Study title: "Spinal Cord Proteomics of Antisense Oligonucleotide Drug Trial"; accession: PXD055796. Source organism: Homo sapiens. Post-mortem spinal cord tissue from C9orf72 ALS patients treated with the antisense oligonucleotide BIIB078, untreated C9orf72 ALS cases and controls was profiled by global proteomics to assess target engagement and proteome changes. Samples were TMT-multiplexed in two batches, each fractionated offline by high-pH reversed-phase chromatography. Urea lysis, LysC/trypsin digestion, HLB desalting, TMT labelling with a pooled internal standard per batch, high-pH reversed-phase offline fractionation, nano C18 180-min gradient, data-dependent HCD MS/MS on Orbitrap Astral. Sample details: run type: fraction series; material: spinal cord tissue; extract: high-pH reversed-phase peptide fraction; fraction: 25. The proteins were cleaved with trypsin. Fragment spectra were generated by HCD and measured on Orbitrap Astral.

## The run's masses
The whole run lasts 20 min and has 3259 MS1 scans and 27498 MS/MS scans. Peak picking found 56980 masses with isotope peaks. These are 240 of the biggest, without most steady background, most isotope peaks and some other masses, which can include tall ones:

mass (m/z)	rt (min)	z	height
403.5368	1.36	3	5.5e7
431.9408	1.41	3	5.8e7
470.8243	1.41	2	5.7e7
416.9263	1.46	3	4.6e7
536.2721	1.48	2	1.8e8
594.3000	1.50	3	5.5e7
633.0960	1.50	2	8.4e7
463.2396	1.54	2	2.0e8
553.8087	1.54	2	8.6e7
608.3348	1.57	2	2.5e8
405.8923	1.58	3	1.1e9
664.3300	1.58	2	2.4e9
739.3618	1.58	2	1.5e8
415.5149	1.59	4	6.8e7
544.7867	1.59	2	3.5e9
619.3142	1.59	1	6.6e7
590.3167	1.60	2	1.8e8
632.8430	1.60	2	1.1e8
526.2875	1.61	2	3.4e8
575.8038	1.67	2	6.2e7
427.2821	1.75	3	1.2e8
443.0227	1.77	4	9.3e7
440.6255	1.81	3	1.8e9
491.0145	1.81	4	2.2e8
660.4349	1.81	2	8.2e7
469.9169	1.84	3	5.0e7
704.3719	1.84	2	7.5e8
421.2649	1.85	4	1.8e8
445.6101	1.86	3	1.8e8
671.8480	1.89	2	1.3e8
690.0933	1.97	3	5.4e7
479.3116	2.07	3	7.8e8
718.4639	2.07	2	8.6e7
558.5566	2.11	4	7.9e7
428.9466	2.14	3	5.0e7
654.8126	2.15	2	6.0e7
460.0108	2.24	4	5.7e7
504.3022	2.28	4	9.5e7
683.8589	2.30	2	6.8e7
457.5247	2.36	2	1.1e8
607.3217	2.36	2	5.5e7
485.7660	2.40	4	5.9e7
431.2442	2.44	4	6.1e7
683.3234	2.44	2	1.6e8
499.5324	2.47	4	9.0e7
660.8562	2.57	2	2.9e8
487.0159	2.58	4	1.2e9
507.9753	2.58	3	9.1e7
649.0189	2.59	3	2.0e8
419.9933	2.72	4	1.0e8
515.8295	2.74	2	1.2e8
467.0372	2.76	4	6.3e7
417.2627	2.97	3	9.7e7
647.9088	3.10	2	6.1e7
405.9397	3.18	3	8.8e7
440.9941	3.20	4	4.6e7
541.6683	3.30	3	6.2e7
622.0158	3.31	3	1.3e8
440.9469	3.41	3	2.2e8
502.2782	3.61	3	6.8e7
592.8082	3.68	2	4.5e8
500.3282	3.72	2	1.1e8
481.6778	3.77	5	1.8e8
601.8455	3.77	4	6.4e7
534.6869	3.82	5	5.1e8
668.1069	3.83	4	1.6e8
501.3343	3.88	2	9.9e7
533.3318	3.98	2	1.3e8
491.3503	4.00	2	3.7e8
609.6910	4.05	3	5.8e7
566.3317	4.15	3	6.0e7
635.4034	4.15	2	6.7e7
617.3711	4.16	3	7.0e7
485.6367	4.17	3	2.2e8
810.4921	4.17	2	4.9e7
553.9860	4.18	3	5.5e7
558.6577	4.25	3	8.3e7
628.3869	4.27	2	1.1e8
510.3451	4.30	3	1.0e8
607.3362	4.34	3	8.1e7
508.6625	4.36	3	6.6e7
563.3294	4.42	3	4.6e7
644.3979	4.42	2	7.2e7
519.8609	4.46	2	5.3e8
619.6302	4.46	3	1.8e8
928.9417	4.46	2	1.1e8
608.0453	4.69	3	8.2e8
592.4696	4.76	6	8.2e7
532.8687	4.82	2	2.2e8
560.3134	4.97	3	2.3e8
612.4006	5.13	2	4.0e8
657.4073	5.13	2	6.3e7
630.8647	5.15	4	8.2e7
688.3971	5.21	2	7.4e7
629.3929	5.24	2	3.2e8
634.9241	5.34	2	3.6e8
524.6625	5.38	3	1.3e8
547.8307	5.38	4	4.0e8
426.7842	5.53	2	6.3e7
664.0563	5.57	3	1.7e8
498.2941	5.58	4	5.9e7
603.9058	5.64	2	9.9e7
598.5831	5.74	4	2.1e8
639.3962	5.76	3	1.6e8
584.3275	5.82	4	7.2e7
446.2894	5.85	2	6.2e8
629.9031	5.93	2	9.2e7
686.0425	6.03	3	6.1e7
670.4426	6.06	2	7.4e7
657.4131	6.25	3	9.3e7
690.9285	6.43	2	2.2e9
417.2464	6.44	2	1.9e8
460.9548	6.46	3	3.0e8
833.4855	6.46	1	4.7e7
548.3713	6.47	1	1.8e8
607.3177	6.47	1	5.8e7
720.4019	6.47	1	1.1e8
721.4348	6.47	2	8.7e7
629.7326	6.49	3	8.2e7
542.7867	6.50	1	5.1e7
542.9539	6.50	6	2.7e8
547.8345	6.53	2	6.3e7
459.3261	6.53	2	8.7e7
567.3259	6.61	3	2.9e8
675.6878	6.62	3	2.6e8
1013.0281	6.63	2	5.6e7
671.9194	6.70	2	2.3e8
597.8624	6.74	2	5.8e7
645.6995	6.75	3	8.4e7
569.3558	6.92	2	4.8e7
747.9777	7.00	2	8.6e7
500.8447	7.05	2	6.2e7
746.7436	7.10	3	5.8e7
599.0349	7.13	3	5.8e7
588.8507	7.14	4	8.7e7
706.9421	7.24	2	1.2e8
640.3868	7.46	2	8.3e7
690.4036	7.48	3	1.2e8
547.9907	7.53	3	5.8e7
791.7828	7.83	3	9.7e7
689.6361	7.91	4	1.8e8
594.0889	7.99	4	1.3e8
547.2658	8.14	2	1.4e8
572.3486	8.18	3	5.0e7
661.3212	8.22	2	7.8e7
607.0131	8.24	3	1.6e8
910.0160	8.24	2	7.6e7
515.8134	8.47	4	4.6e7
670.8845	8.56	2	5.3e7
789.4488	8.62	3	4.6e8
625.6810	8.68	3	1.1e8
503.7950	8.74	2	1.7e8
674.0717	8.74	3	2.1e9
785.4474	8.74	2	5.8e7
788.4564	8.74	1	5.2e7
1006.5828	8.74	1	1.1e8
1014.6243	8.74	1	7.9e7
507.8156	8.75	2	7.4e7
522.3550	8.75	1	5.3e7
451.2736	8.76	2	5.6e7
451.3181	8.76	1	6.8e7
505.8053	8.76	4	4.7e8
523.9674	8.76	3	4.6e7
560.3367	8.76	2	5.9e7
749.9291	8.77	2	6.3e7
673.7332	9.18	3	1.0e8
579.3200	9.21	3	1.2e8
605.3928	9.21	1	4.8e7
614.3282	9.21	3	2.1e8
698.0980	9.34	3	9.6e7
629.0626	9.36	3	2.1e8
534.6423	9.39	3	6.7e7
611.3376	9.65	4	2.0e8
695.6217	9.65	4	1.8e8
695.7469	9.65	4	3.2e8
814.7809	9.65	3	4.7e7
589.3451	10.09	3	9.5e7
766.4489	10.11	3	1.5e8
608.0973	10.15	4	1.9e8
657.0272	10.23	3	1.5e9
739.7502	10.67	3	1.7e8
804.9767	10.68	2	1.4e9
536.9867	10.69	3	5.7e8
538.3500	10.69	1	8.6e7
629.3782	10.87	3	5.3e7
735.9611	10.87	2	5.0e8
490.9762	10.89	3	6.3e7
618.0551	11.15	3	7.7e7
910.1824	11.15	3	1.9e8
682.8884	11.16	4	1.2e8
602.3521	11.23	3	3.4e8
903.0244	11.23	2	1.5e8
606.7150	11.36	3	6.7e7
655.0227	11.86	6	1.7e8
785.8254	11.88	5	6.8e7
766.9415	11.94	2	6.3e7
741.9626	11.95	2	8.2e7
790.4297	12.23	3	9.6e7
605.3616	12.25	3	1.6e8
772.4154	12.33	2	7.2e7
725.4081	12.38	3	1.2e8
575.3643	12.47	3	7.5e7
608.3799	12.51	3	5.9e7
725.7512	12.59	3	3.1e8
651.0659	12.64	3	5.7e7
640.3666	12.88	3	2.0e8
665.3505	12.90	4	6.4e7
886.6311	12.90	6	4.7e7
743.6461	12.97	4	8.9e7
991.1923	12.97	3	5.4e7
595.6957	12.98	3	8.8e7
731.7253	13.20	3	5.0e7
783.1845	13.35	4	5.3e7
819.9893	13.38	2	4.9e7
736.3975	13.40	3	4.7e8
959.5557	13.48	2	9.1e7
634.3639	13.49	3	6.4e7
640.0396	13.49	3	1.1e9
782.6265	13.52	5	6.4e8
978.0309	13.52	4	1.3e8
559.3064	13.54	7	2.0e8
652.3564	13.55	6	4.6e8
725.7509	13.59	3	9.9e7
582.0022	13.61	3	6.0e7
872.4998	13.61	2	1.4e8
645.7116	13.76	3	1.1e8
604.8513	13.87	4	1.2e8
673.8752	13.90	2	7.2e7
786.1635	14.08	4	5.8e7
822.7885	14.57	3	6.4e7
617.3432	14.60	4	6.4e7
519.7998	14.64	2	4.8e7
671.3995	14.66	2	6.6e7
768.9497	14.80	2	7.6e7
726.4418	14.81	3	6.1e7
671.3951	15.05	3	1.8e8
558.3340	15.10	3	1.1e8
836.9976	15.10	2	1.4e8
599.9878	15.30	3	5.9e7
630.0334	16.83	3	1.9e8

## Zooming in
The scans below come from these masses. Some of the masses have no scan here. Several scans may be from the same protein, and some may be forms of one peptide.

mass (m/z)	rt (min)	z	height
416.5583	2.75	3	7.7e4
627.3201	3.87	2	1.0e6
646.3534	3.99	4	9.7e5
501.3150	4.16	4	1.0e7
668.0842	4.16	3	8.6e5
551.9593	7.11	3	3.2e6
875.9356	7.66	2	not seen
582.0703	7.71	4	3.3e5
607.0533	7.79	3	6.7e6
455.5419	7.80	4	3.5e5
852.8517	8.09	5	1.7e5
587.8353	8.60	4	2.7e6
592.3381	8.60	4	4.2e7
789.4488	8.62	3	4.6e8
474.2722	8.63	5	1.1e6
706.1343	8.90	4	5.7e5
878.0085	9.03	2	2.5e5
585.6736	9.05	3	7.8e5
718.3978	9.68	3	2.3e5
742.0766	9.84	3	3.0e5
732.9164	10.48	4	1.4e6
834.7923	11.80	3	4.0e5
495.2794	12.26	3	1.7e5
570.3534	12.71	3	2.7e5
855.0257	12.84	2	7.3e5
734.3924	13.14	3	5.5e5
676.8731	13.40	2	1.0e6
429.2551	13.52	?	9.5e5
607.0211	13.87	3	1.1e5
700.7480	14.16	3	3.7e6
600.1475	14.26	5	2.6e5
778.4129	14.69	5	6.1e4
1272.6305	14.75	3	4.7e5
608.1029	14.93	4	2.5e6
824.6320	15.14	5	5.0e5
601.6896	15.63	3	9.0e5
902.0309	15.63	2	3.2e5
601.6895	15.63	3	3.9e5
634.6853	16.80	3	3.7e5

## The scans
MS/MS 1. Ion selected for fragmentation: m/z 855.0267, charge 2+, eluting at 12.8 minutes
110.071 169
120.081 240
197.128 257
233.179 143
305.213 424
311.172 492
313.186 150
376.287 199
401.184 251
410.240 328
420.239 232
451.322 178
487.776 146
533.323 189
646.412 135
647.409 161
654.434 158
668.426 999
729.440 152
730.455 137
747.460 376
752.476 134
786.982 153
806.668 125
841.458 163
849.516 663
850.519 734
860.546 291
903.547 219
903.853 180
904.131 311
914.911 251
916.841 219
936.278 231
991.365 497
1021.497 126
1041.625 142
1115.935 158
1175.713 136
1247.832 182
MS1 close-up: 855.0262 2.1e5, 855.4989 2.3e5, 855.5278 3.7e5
Rank 1: (tmtpro)-DLLTIPPGFK(tmtpro) (very strong)
Annotation: 849.516 y5; 747.460 b4; 860.546 b5; 120.081 imm F; 420.239 b1; 533.323 b2; 451.322 y1; 729.440 b4-H2O; 646.412 b3; 752.476 y4

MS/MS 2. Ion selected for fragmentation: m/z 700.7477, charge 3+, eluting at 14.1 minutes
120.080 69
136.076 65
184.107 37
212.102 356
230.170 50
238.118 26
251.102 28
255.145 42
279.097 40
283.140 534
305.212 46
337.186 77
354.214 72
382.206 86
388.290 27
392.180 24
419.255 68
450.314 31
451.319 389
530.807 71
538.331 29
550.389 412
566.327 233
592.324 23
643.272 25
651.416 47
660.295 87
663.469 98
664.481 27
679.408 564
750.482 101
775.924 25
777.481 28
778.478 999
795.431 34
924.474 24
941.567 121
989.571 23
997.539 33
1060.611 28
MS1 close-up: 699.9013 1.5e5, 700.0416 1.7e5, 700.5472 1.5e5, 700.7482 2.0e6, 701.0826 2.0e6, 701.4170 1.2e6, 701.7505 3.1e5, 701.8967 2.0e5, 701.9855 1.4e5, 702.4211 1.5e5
Rank 1: (tmtpro)-NFLVPNAVYDIVK(tmtpro) (very strong)
Annotation: 778.478 b4; 679.408 b3; 283.140 internal PNA; 550.389 y2; 451.319 y1; 212.102 internal PN; 566.327 b2; 941.567 y5; 750.482 a4; 663.469 y3; 660.295 internal PNAVYD; 382.206 internal VPNA; 120.080 imm F; 419.255 b1; 136.076 imm Y; 651.416 a3; 305.212 tag ion; 279.097 internal YD; 184.107 internal PN-CO; 538.331 a2; 251.102 internal YD-CO; 1060.611 b7; 392.180 internal YDI; 989.571 b6

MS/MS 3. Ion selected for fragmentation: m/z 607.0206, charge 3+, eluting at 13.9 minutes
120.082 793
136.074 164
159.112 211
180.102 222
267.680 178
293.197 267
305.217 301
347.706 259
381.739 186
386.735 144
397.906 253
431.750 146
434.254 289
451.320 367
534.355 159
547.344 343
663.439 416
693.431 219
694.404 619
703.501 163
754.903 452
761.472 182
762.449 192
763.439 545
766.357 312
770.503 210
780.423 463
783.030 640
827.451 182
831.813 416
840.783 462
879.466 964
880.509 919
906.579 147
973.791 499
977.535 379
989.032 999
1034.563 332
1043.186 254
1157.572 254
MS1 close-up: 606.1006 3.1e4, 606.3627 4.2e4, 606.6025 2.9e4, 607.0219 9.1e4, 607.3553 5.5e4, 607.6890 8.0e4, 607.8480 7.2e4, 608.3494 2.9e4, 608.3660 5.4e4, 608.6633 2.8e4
Rank 1: (tmtpro)-EIFSVLDLM(ox)K(tmtpro) (very strong)
Annotation: 880.509 b5; 120.082 imm F; 694.404 b3; 763.439 b4-H2O; 451.320 y1; 547.344 b2; 305.217 tag ion; 434.254 b1; 347.706 y3-NH3++; 693.431 y3-H2O; 534.355 y2-CH4SO

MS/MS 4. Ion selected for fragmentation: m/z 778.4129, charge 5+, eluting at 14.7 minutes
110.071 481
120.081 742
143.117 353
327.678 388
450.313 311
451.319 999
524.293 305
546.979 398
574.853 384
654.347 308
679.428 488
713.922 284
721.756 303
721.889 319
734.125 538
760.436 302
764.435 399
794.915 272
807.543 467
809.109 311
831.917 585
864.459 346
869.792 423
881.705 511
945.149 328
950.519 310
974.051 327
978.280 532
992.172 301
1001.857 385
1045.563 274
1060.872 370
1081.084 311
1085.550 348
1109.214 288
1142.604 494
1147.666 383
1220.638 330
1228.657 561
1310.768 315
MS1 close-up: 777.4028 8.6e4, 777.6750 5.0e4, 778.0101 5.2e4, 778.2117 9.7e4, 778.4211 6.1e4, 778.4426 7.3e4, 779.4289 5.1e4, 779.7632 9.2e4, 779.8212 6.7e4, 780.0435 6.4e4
Rank 1: unknown

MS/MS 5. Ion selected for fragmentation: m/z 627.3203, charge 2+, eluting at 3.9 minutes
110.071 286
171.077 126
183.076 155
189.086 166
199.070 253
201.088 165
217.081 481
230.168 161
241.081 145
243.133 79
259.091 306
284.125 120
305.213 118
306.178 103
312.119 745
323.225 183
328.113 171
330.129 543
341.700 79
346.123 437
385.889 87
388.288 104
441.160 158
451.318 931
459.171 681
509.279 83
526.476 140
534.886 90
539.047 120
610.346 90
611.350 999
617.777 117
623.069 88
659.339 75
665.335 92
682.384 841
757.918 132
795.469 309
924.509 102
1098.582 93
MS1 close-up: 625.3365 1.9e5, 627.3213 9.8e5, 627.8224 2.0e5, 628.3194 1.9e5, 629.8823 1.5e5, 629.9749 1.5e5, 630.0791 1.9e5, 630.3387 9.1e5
Rank 1: (ac)-ASEELAC(cam)K(tmtpro) (very strong)
Annotation: 611.350 y2; 451.318 y1; 682.384 y3; 312.119 b3-H2O; 459.171 b4; 330.129 b3; 217.081 internal SE; 346.123 internal SEE; 795.469 y4; 259.091 internal EE; 199.070 internal SE-H2O; 328.113 internal SEE-H2O; 189.086 internal SE-CO; 201.088 b2; 441.160 b4-H2O; 183.076 b2-H2O; 241.081 internal EE-H2O; 305.213 tag ion; 924.509 y5; 243.133 internal EL

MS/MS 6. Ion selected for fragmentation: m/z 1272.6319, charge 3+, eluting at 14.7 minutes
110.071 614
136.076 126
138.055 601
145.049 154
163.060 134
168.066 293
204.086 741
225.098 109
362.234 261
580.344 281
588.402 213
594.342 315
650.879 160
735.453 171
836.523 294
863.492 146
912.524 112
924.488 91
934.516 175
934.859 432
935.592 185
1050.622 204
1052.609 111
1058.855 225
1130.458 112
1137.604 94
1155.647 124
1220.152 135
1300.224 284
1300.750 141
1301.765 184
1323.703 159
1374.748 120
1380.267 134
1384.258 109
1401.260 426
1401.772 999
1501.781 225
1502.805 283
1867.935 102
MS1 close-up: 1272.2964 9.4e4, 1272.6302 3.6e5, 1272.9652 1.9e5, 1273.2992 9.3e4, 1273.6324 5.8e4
Rank 1: (tmtpro)-GLLTFVDHLPVTQVVIGDTN(HexNAc2Hex5)R as its M+1 isotope (strong)
Annotation: 1401.772 Y1++ M+1; 204.086 oxonium HexNAc; 110.071 imm H; 138.055 oxonium HexNAc fragment; 1401.260 Y1++; 594.342 b8++; 836.523 b5; 168.066 oxonium HexNAc-2H2O; 1502.805 Y2++; 362.234 b1; 588.402 b3; 1050.622 b7; 935.592 b6; 934.516 Y1+++; 650.879 b9++; 863.492 b13++; 1300.750 b9; 1155.647 b19++

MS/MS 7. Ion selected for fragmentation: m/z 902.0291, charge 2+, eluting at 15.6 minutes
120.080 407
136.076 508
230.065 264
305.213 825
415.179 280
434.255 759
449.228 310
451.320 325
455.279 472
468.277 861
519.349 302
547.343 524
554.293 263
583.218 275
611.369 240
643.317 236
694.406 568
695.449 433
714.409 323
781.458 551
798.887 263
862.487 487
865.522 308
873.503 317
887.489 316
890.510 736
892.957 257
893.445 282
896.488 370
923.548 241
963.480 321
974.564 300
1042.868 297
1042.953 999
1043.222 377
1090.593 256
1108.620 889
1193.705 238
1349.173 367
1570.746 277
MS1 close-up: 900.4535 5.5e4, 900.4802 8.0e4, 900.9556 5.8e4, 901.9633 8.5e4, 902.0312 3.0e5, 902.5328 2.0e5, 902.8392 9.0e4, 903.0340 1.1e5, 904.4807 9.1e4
Relative to scan 3, the neutral mass is about 16.00 Da lighter. Recurring here: that scan's b1, b2, b3 and y1.
Rank 1: (tmtpro)-EIFSVLDLMK(tmtpro) (very strong)
Annotation: 1108.620 b7; 305.213 tag ion; 434.255 b1; 694.406 b3; 547.343 b2; 862.487 b5-H2O; 695.449 y3; 120.080 imm F; 451.320 y1; 519.349 a2; 1090.593 b7-H2O; 923.548 y5

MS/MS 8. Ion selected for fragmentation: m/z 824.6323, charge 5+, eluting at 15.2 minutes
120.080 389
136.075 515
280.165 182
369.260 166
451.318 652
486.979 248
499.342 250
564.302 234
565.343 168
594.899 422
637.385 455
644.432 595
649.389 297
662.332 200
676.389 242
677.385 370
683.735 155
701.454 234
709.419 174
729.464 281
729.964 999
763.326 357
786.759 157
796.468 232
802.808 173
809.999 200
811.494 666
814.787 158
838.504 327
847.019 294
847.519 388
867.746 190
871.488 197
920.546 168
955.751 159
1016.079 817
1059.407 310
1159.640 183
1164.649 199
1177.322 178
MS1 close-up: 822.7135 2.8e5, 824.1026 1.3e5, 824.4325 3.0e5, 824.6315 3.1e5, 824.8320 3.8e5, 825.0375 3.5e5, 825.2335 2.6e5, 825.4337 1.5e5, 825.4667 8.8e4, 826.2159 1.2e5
Rank 1: (tmtpro)-K(tmtpro)PVIAAVNGYAFGGGC(cam)ELAMMC(cam)DIIYAGEK(tmtpro) as its M+1 isotope (strong)
Annotation: 729.964 b9++; 811.494 b10++; 451.318 y1; 644.432 b7++; 136.075 imm Y; 637.385 y3; 594.899 b6++; 120.080 imm F; 847.519 b11++ M+1; 838.504 b11-NH3++; 847.019 b11++; 701.454 b8++; 871.488 y5; 920.546 b12++; 369.260 b1++

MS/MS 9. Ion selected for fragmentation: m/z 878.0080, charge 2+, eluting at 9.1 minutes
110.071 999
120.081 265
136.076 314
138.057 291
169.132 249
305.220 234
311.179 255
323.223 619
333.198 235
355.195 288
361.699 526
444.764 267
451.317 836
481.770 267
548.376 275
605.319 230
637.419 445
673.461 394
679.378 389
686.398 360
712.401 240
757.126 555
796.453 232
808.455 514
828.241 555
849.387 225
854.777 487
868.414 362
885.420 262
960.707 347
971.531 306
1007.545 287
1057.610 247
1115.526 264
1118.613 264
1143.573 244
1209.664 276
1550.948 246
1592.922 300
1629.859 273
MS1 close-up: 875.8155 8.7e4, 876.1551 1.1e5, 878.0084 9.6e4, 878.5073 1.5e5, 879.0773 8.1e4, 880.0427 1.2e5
Rank 1: (tmtpro)-HMLADVFSVK(tmtpro) (strong)
Annotation: 110.071 imm H; 451.317 y1; 637.419 y3; 686.398 b3; 971.531 b6; 120.081 imm F

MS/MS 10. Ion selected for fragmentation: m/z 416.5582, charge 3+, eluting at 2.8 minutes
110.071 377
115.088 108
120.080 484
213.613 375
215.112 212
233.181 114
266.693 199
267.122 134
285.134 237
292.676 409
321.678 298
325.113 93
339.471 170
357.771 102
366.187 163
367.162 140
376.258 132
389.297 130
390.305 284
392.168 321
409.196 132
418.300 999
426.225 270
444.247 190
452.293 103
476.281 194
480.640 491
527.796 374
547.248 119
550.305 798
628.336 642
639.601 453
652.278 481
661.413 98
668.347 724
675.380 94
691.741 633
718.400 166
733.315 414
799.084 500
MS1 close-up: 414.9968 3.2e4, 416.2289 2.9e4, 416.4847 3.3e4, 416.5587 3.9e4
Rank 1: (tmtpro)-LPC(cam)FHGGR (strong)
Annotation: 418.300 b1; 120.080 imm F; 733.315 y6; 110.071 imm H; 213.613 y4++; 390.305 a1; 426.225 y4; 215.112 y2-NH3; 367.162 y6++; 409.196 y4-NH3; 675.380 b3

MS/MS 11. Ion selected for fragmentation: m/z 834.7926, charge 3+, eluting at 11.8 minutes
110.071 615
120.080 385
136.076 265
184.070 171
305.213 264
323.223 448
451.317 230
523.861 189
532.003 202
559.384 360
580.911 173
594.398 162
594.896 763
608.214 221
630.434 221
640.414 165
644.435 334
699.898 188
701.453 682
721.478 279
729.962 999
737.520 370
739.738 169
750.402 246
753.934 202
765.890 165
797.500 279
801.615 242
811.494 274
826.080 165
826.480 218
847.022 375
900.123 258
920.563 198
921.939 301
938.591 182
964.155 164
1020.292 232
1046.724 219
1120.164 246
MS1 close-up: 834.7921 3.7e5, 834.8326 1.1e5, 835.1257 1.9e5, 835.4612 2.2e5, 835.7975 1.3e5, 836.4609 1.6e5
Rank 1: (tmtpro)-K(tmtpro)PVIAAVNGYAFGGGC(cam)ELA (very strong)
Annotation: 729.962 b9++; 594.896 b6++; 701.453 b8++; 120.080 imm F; 847.022 b11++; 737.520 b1; 559.384 b5++; 644.435 b7++; 811.494 b10++; 136.076 imm Y; 305.213 tag ion; 1046.724 b4; 920.563 b12++; 523.861 b4++

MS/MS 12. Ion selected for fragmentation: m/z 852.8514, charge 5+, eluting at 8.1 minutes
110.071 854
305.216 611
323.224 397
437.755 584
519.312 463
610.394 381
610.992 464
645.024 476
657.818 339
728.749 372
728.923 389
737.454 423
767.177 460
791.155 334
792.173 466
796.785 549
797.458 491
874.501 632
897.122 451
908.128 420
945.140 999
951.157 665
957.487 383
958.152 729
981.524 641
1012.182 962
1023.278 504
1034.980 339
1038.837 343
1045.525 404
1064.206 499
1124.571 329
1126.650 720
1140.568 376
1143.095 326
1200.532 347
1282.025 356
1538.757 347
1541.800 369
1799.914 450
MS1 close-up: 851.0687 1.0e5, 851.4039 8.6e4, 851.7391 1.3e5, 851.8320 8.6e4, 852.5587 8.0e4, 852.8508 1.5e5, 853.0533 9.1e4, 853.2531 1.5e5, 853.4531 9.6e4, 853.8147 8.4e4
Rank 1: unidentified

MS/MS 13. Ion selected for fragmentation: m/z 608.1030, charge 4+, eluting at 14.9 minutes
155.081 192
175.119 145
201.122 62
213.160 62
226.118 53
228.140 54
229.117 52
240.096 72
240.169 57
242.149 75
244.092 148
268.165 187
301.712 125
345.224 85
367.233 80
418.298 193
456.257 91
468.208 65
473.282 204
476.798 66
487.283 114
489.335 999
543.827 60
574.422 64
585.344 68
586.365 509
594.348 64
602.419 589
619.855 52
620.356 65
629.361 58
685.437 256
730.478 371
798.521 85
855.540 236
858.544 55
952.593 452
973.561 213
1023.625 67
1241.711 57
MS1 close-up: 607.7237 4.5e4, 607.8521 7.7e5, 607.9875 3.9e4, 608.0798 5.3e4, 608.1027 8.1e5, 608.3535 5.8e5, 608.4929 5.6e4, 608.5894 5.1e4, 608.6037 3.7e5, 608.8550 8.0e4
Rank 1: (tmtpro)-LALQQDLTSMAPGLVIQAVR as its M+1 isotope (very strong)
Annotation: 489.335 b2; 602.419 b3; 586.365 y5; 952.593 y9; 730.478 b4; 685.437 y6; 855.540 y8; 973.561 b6; 473.282 y4; 418.298 b1; 155.081 internal PG; 268.165 internal PGL; 244.092 internal QD; 175.119 y1; 456.257 y4-NH3; 798.521 y7; 345.224 y3; 367.233 internal PGLV; 242.149 internal LQ; 1023.625 y10; 476.798 y9++; 574.422 a3; 201.122 internal DL-CO; 213.160 internal LV; 1241.711 y12; 226.118 internal APG; 229.117 internal DL

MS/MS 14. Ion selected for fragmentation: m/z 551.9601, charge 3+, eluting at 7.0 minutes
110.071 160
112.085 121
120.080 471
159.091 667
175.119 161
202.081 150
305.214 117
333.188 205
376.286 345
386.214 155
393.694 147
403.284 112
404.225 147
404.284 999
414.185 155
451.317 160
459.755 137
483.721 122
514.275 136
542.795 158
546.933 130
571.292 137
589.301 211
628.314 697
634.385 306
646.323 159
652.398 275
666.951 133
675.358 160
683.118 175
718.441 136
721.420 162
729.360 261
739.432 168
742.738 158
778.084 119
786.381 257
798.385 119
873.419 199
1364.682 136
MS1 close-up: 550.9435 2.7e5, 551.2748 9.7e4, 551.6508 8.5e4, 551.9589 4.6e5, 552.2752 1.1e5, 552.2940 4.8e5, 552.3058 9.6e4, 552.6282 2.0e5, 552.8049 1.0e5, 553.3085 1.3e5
Rank 1: unassigned

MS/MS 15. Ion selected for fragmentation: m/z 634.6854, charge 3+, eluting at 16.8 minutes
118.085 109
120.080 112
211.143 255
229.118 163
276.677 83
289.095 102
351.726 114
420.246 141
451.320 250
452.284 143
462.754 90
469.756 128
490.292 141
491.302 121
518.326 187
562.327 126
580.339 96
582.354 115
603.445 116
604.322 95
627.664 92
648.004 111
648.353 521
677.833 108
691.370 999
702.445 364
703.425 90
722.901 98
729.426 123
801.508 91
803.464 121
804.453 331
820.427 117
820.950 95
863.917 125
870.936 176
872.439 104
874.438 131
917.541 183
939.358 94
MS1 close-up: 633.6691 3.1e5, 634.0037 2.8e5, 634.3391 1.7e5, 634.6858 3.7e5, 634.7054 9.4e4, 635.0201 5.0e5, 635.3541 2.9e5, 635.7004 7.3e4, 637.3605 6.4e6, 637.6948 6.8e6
Rank 1: no confident match

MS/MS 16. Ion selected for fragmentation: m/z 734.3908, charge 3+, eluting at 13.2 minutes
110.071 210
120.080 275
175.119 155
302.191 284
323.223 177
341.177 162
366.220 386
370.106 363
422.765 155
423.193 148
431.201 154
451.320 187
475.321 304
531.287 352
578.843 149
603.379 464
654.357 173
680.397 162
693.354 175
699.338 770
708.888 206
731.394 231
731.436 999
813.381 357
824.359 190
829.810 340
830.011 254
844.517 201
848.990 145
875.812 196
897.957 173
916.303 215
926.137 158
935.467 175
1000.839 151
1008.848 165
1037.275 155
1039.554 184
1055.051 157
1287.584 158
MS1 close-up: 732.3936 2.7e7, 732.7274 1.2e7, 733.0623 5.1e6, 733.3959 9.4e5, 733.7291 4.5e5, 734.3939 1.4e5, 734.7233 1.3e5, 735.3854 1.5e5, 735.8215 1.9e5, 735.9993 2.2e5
Rank 1: (tmtpro)-GLQQLASC(cam)LLNPNPSER (very strong)
Annotation: 731.436 b4; 699.338 y6; 603.379 b3; 813.381 y7; 475.321 b2; 844.517 b5; 1039.554 y9; 175.119 y1

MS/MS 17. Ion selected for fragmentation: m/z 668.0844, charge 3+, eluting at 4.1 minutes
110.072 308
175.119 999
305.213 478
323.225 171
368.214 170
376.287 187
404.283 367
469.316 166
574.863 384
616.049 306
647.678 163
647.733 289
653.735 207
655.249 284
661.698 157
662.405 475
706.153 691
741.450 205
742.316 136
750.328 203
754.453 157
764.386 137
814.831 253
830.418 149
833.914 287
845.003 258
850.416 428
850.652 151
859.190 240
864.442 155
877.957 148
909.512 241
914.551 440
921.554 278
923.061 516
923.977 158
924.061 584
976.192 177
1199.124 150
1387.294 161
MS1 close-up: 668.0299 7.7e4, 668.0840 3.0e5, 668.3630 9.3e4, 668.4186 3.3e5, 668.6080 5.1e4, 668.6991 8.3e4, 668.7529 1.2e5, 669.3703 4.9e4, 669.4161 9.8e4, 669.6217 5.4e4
Rank 1: (tmtpro)-VTK(tmtpro)PNIPEAIRR (strong)
Annotation: 175.119 y1; 305.213 tag ion; 662.405 p-NH3+++; 914.551 b11++; 574.863 b5++; 404.283 b1; 741.450 y6; 376.287 a1; 469.316 b3++

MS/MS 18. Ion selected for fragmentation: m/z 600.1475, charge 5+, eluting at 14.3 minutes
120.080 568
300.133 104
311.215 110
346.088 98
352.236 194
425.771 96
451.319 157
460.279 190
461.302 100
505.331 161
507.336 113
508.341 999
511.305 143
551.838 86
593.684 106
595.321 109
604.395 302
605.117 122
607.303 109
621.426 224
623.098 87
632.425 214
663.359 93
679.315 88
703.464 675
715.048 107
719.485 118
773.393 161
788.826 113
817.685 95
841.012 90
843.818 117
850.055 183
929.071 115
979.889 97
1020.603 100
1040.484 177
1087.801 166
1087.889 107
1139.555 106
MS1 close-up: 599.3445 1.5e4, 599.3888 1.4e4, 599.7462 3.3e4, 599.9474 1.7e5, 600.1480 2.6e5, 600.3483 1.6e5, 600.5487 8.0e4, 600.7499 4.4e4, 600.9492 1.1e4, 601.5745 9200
Rank 1: (tmtpro)-VTVVFSTVFK(tmtpro)DDDDVVIGK(tmtpro) as its M+1 isotope (strong)
Annotation: 508.341 y2; 703.464 b4; 120.080 imm F; 604.395 b3; 621.426 y3; 352.236 y4-NH3++; 505.331 b2; 451.319 y1; 311.215 y3++; 1020.603 b7-H2O; 346.088 internal DDD; 663.359 internal K(tmtpro)DD

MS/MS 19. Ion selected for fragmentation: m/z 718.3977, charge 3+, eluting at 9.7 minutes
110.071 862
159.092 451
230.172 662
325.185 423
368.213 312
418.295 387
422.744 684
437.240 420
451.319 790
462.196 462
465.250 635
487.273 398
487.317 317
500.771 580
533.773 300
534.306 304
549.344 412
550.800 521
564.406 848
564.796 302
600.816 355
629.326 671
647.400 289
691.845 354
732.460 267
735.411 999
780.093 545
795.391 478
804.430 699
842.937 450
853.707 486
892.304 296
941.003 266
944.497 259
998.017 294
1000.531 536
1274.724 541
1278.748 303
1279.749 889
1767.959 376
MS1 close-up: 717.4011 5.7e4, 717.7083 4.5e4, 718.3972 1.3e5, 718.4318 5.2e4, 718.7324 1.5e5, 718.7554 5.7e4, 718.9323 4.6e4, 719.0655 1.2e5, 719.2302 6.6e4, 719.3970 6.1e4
Rank 1: (tmtpro)-MLWHGAQAGAFDLK(tmtpro) (very strong)
Annotation: 735.411 b3; 110.071 imm H; 564.406 y2; 451.319 y1; 465.250 b5++; 500.771 b6++; 1000.531 b6; 795.391 b12++; 159.092 imm W; 842.937 b13-H2O++; 549.344 b2; 564.796 b7++

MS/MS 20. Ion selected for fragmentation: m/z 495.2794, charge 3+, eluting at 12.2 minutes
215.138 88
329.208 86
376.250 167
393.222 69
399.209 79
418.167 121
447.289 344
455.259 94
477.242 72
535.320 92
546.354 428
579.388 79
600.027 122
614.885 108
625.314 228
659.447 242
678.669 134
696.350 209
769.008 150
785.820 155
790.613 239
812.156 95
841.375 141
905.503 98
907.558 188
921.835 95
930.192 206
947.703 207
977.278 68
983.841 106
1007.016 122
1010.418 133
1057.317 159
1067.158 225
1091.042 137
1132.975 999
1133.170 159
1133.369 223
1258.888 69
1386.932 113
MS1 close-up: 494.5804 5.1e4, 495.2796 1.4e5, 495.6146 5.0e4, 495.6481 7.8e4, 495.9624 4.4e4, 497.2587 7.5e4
Rank 1: (tmtpro)-AAVLEAMTAFR (very strong)
Annotation: 546.354 b3; 447.289 b2; 659.447 b4; 625.314 y5; 696.350 y6; 376.250 b1; 477.242 y4-NH3; 393.222 y3

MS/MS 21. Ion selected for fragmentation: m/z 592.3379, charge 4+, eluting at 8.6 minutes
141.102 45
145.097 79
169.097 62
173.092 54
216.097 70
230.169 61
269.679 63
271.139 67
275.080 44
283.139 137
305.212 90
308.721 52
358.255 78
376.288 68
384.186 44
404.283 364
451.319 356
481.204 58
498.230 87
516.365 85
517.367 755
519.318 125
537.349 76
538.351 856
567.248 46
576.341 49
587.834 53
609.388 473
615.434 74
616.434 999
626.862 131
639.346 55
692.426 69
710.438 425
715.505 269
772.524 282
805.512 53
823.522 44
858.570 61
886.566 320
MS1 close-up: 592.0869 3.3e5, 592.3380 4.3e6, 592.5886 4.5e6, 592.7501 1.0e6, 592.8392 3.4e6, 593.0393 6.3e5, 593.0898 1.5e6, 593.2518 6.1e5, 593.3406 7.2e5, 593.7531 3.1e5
Rank 1: (tmtpro)-VIVVGNPANTNC(cam)LTASK(tmtpro) (very strong)
Annotation: 616.434 b3; 538.351 y2; 517.367 b2; 609.388 y3; 710.438 y4; 404.283 b1; 451.319 y1; 886.566 b6; 772.524 b5; 715.505 b4; 283.139 internal NPA; 305.212 tag ion; 498.230 internal PANTN; 145.097 internal TA-CO; 216.097 internal NT; 692.426 y4-H2O; 376.288 a1; 271.139 internal VGN; 269.679 y2++; 169.097 internal PA; 858.570 a6; 173.092 internal TA; 805.512 y5-H2O; 587.834 p-H2O++++; 141.102 internal PA-CO; 275.080 internal NC(cam); 823.522 y5; 384.186 internal PANT

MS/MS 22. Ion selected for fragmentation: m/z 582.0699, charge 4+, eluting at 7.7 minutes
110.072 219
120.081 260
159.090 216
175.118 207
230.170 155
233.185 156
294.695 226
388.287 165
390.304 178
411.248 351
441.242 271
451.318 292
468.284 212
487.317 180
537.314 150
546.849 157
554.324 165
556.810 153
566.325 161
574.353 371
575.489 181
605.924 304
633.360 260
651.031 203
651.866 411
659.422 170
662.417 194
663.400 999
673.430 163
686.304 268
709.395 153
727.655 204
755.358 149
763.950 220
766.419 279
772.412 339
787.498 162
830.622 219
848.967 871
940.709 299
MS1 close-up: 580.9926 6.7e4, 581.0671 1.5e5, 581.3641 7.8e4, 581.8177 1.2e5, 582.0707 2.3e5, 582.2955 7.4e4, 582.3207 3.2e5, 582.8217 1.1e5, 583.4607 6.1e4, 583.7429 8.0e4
Rank 1: (tmtpro)-LSSAMSAAK(tmtpro)AIC(cam)DHVR (strong)
Annotation: 663.400 b4; 651.866 y8++; 574.353 b3-H2O; 411.248 y3; 766.419 y11++; 686.304 y5; 763.950 b10++; 110.072 imm H; 175.118 y1; 662.417 internal SAAK(tmtpro); 487.317 b2-H2O; 390.304 a1

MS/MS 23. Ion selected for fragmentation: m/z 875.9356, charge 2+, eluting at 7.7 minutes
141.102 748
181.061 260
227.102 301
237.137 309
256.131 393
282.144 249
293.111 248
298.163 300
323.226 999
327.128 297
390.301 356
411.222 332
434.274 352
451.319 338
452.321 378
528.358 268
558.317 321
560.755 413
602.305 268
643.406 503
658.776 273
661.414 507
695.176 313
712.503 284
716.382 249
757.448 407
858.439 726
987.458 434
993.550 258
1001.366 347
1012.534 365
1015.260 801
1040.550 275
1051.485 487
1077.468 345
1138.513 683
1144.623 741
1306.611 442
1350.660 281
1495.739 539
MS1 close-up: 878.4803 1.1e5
Rank 1: (tmtpro)-GSAADSEESPAIEAI (weak)
Annotation: 1138.513 b9; 1051.485 b8; 1306.611 b11

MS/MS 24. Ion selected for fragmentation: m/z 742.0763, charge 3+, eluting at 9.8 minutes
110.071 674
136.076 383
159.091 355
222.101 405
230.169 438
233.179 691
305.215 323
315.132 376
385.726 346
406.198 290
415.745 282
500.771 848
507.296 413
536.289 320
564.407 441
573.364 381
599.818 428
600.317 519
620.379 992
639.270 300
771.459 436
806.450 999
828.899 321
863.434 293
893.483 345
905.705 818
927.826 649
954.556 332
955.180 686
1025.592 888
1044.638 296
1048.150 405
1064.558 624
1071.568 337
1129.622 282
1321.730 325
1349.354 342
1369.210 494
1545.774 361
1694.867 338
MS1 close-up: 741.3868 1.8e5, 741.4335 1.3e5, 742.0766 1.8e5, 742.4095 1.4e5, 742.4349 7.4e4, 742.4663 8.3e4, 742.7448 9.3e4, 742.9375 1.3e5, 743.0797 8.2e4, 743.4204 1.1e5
Relative to scan 19, this peptide measures about 71.04 Da heavier. Shared peaks include that scan's y2. Moved by the same mass, divided by the ion's charge: that scan's b2 to 620.379 (b3 here), b3 to 806.450 (b4 here), b5++ to 500.771 (b6++ here), b6 to 1071.568 (b7 here), b6++ to 536.289 (b7++ here).
Rank 1: (tmtpro)-AMLWHGAQAGAFDLK(tmtpro) (very strong)
Annotation: 806.450 b4; 620.379 b3; 1025.592 y7; 500.771 b6++; 110.071 imm H; 600.317 b8++; 564.407 y2; 507.296 b2; 1545.774 b12; 159.091 imm W; 1071.568 b7; 954.556 y6; 305.215 tag ion; 536.289 b7++

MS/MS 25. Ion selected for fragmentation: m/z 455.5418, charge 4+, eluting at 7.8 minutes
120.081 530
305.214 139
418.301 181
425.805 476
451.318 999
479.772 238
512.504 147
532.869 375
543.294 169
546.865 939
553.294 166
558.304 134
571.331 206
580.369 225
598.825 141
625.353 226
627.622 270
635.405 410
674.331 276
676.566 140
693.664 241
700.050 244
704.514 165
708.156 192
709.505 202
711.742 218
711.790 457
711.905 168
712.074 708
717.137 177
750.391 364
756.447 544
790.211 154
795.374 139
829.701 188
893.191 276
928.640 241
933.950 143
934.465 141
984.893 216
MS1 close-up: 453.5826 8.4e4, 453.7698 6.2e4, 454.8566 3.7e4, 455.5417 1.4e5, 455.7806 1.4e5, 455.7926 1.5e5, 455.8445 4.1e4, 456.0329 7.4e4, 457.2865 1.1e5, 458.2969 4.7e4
Rank 1: (tmtpro)-IK(tmtpro)LEFEK(tmtpro) (very strong)
Annotation: 451.318 y1; 546.865 b4++; 120.081 imm F; 425.805 b2++; 580.369 y2; 418.301 b1; 305.214 tag ion

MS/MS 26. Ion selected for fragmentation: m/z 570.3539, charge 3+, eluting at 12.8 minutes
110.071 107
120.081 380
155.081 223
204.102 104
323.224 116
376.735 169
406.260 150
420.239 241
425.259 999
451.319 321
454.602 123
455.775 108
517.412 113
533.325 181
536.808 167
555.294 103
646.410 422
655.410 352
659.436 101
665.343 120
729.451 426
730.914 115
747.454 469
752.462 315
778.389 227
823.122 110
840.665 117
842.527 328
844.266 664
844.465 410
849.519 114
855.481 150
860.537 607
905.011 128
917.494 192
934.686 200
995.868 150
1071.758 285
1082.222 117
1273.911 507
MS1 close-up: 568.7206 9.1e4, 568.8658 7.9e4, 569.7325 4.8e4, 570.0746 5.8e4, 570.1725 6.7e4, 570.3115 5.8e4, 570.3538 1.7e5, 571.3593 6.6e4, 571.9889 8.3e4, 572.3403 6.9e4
Same neutral mass as scan 1, at another charge and at about the same time. Shared peaks include scan 1's b1, b2, b3, b4, b5, y1, y4 and y5.
Rank 1: (tmtpro)-DLLTIPPGFK(tmtpro) (very strong)
Annotation: 425.259 y5++; 860.537 b5; 747.454 b4; 729.451 b4-H2O; 646.410 b3; 120.081 imm F; 655.410 y3; 842.527 b5-H2O; 451.319 y1; 752.462 y4; 420.239 b1; 155.081 internal PG; 533.325 b2; 376.735 y4++; 849.519 y5

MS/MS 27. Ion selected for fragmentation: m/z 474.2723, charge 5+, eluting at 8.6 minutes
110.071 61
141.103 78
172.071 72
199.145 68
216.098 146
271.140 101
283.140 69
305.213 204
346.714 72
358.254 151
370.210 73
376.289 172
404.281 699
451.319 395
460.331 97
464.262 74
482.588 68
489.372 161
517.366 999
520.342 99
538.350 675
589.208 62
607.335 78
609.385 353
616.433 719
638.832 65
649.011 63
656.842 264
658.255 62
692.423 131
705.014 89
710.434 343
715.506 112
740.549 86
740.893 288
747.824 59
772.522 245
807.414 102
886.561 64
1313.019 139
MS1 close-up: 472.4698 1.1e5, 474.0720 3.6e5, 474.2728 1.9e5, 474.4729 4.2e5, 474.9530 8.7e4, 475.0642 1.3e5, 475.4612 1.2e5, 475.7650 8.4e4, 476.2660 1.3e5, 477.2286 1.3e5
Rank 1: (tmtpro)-VIVVGNPANTNC(cam)LTASK(tmtpro) as its M+1 isotope (very strong)
Annotation: 517.366 b2; 616.433 b3; 404.281 b1; 538.350 y2; 451.319 y1; 609.385 y3; 710.434 y4; 740.893 y11++; 656.842 y9++; 772.522 b5; 305.213 tag ion; 376.289 a1; 489.372 a2; 216.098 internal NT; 692.423 y4-H2O; 715.506 b4; 271.140 internal VGN; 520.342 y2-H2O; 370.210 internal VVGN; 172.071 internal GN; 346.714 y4-H2O++; 283.140 internal NPA; 199.145 internal VV; 886.561 b6; 658.255 internal PANTNC(cam)

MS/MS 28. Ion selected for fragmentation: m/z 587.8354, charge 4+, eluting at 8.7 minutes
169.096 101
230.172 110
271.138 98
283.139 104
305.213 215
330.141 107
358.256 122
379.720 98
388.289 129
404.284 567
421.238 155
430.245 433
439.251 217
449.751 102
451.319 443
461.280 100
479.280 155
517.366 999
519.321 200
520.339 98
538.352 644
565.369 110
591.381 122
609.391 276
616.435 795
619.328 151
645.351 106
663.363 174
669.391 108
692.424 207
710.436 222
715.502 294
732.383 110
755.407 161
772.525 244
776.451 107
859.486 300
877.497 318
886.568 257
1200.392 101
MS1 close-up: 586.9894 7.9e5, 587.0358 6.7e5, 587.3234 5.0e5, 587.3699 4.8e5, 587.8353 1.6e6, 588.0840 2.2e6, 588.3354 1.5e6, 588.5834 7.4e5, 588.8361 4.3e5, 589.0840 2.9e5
Compared with scan 21, the neutral mass is about 18.01 Da lighter. Shared peaks include that scan's b3, b4, b5, b6, y1, y2, y3 and y4.
Rank 1: (tmtpro)-VIVVGNPANT(-h2o)NC(cam)LTASK(tmtpro) (moderate) / (tmtpro)-VIVVGNPANTNC(cam)LT(-h2o)ASK(tmtpro) (very weak)
Annotation for the leading candidate: 517.366 b2; 616.435 b3; 538.352 y2; 404.284 b1; 451.319 y1; 715.502 b4; 609.391 y3; 886.568 b6; 772.525 b5; 710.436 y4; 305.213 tag ion; 692.424 y4-H2O; 591.381 y3-H2O; 283.139 internal NPA; 169.096 internal PA; 271.138 internal VGN; 520.339 y2-H2O

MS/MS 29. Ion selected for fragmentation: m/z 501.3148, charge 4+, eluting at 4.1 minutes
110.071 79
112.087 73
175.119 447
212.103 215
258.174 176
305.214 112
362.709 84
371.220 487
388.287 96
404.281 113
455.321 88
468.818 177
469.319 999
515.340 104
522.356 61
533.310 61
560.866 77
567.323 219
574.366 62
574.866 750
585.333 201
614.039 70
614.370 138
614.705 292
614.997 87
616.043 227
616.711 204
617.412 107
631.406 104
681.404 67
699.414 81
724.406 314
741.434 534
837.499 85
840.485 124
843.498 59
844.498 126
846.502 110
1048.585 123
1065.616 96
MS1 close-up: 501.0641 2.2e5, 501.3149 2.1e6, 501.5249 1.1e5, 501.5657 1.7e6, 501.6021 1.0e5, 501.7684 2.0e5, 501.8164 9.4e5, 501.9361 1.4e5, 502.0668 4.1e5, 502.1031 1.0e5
The same neutral mass as scan 17, in a different charge state and at about the same time. Recurring here: that scan's b1, b3++, b5++, y1 and y6.
Rank 1: (tmtpro)-VTK(tmtpro)PNIPEAIRR (very strong)
Annotation: 469.319 b3++; 574.866 b5++; 741.434 y6; 371.220 y6++; 175.119 y1; 724.406 y6-NH3; 567.323 internal PEAIR; 212.103 internal PN; 258.174 y4++; 1048.585 y9-NH3; 404.281 b1; 305.214 tag ion; 515.340 y4; 631.406 b6++; 1065.616 y9; 837.499 y7-NH3; 362.709 y6-NH3++; 112.087 imm R-NH3; 533.310 y9++

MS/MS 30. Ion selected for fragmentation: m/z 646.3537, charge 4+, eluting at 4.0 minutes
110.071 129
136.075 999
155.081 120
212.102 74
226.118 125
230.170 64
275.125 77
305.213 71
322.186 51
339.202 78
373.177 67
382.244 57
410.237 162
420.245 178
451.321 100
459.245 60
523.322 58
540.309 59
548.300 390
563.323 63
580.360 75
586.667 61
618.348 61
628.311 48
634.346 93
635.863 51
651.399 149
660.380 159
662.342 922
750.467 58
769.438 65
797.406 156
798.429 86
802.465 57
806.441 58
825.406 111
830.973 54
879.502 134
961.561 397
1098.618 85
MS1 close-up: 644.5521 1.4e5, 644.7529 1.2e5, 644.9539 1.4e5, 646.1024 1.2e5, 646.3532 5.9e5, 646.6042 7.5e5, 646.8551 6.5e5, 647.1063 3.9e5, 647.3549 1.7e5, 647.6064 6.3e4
Rank 1: (tmtpro)-DQNYPGAIAIHHPNVAEK(tmtpro) (very strong)
Annotation: 136.075 imm Y; 662.342 b3; 961.561 y6; 548.300 b2; 420.245 b1; 410.237 internal PGAIA; 797.406 a4; 651.399 y3; 879.502 y14++; 110.071 imm H; 226.118 internal PGA; 155.081 internal PG; 825.406 b4; 451.321 y1; 634.346 a3; 1098.618 y7; 339.202 internal PGAI; 275.125 internal HH; 580.360 y2; 212.102 internal PN; 305.213 tag ion; 586.667 y14+++; 618.348 y8++; 459.245 internal AIHH; 750.467 y4; 523.322 internal PGAIAI; 802.465 y12++; 830.973 y13++; 322.186 internal AIH

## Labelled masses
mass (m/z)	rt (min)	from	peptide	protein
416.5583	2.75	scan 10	(tmtpro)-LPC(cam)FHGGR	CNTNAP1
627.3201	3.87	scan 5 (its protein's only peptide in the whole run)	(ac)-ASEELAC(cam)K(tmtpro)	EFHD1 (rests on one peptide)
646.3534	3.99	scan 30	(tmtpro)-DQNYPGAIAIHHPNVAEK(tmtpro)	Protease 1 (P15636) of Achromobacter lyticus, a contaminant
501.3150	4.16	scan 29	(tmtpro)-VTK(tmtpro)PNIPEAIRR	ERLIN2
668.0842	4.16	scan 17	(tmtpro)-VTK(tmtpro)PNIPEAIRR	ERLIN2
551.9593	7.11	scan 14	unknown	-
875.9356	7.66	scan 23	(tmtpro)-GSAADSEESPAIEAI (only a guess)	ALAD, if the peptide is right
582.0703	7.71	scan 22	(tmtpro)-LSSAMSAAK(tmtpro)AIC(cam)DHVR	MDH1
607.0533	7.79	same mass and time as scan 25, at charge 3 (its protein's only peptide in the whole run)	(tmtpro)-IK(tmtpro)LEFEK(tmtpro)	ADCY2 (rests on one peptide)
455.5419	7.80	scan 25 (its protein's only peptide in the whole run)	(tmtpro)-IK(tmtpro)LEFEK(tmtpro)	ADCY2 (rests on one peptide)
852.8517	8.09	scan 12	unknown	-
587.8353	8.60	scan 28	(tmtpro)-VIVVGNPANT(-h2o)NC(cam)LTASK(tmtpro) (site uncertain)	MDH1
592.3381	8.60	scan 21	(tmtpro)-VIVVGNPANTNC(cam)LTASK(tmtpro)	MDH1
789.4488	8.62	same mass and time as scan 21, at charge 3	(tmtpro)-VIVVGNPANTNC(cam)LTASK(tmtpro)	MDH1
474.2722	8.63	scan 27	(tmtpro)-VIVVGNPANTNC(cam)LTASK(tmtpro) as its M+1 isotope	MDH1
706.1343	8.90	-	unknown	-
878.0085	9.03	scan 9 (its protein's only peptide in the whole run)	(tmtpro)-HMLADVFSVK(tmtpro)	TSNAX (rests on one peptide)
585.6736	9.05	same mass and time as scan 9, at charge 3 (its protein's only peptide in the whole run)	(tmtpro)-HMLADVFSVK(tmtpro)	TSNAX (rests on one peptide)
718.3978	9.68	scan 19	(tmtpro)-MLWHGAQAGAFDLK(tmtpro)	ALAD
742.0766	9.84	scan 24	(tmtpro)-AMLWHGAQAGAFDLK(tmtpro)	ALAD
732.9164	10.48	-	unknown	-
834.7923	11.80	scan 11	(tmtpro)-K(tmtpro)PVIAAVNGYAFGGGC(cam)ELA	ECHS1
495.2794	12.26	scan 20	(tmtpro)-AAVLEAMTAFR	ALAD
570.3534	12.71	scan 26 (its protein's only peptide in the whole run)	(tmtpro)-DLLTIPPGFK(tmtpro)	SKIC2 (rests on one peptide)
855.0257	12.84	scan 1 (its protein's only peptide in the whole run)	(tmtpro)-DLLTIPPGFK(tmtpro)	SKIC2 (rests on one peptide)
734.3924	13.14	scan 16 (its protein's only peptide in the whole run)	(tmtpro)-GLQQLASC(cam)LLNPNPSER	PEAK1 (rests on one peptide)
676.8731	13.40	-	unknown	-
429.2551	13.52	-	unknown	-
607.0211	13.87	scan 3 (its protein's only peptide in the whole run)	(tmtpro)-EIFSVLDLM(ox)K(tmtpro)	TCP11L1 (rests on one peptide)
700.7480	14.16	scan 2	(tmtpro)-NFLVPNAVYDIVK(tmtpro)	ERLIN2
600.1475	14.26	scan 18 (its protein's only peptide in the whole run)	(tmtpro)-VTVVFSTVFK(tmtpro)DDDDVVIGK(tmtpro) as its M+1 isotope	ARPC2 (rests on one peptide)
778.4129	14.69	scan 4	unknown	-
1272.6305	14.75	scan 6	(tmtpro)-GLLTFVDHLPVTQVVIGDTN(HexNAc2Hex5)R as its M+1 isotope	CNTNAP1
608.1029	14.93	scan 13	(tmtpro)-LALQQDLTSMAPGLVIQAVR as its M+1 isotope	ERLIN2
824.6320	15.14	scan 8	(tmtpro)-K(tmtpro)PVIAAVNGYAFGGGC(cam)ELAMMC(cam)DIIYAGEK(tmtpro) as its M+1 isotope	ECHS1
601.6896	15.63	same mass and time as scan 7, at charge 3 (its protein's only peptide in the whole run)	(tmtpro)-EIFSVLDLMK(tmtpro)	TCP11L1 (rests on one peptide)
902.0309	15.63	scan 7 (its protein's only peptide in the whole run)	(tmtpro)-EIFSVLDLMK(tmtpro)	TCP11L1 (rests on one peptide)
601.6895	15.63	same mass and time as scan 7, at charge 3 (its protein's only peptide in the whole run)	(tmtpro)-EIFSVLDLMK(tmtpro)	TCP11L1 (rests on one peptide)
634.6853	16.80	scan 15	unknown	-

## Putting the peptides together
- Scans 2, 13, 17 and 29: 3 peptides of Erlin-2 (ERLIN2, O94905). These scans cover residues 93-105 and 150-181 of its 339 residues.
- Scans 6 and 10: 2 peptides of Contactin-associated protein 1 (CNTNAP1, P78357). These scans cover residues 744-764 and 966-973 of its 1384 residues.
- Scans 8 and 11: 2 peptides of Enoyl-CoA hydratase, mitochondrial (ECHS1, P30084). These scans cover residues 128-157 of its 290 residues.
- Scans 19, 20 and 24: 3 peptides of Delta-aminolevulinic acid dehydratase (ALAD, P13716). These scans cover residues 283-308 of its 330 residues. Scan 23 may belong here too.
- Scans 21, 22, 27 and 28: 2 peptides of Malate dehydrogenase, cytoplasmic (MDH1, P40925). These scans cover residues 126-142 and 240-255 of its 334 residues.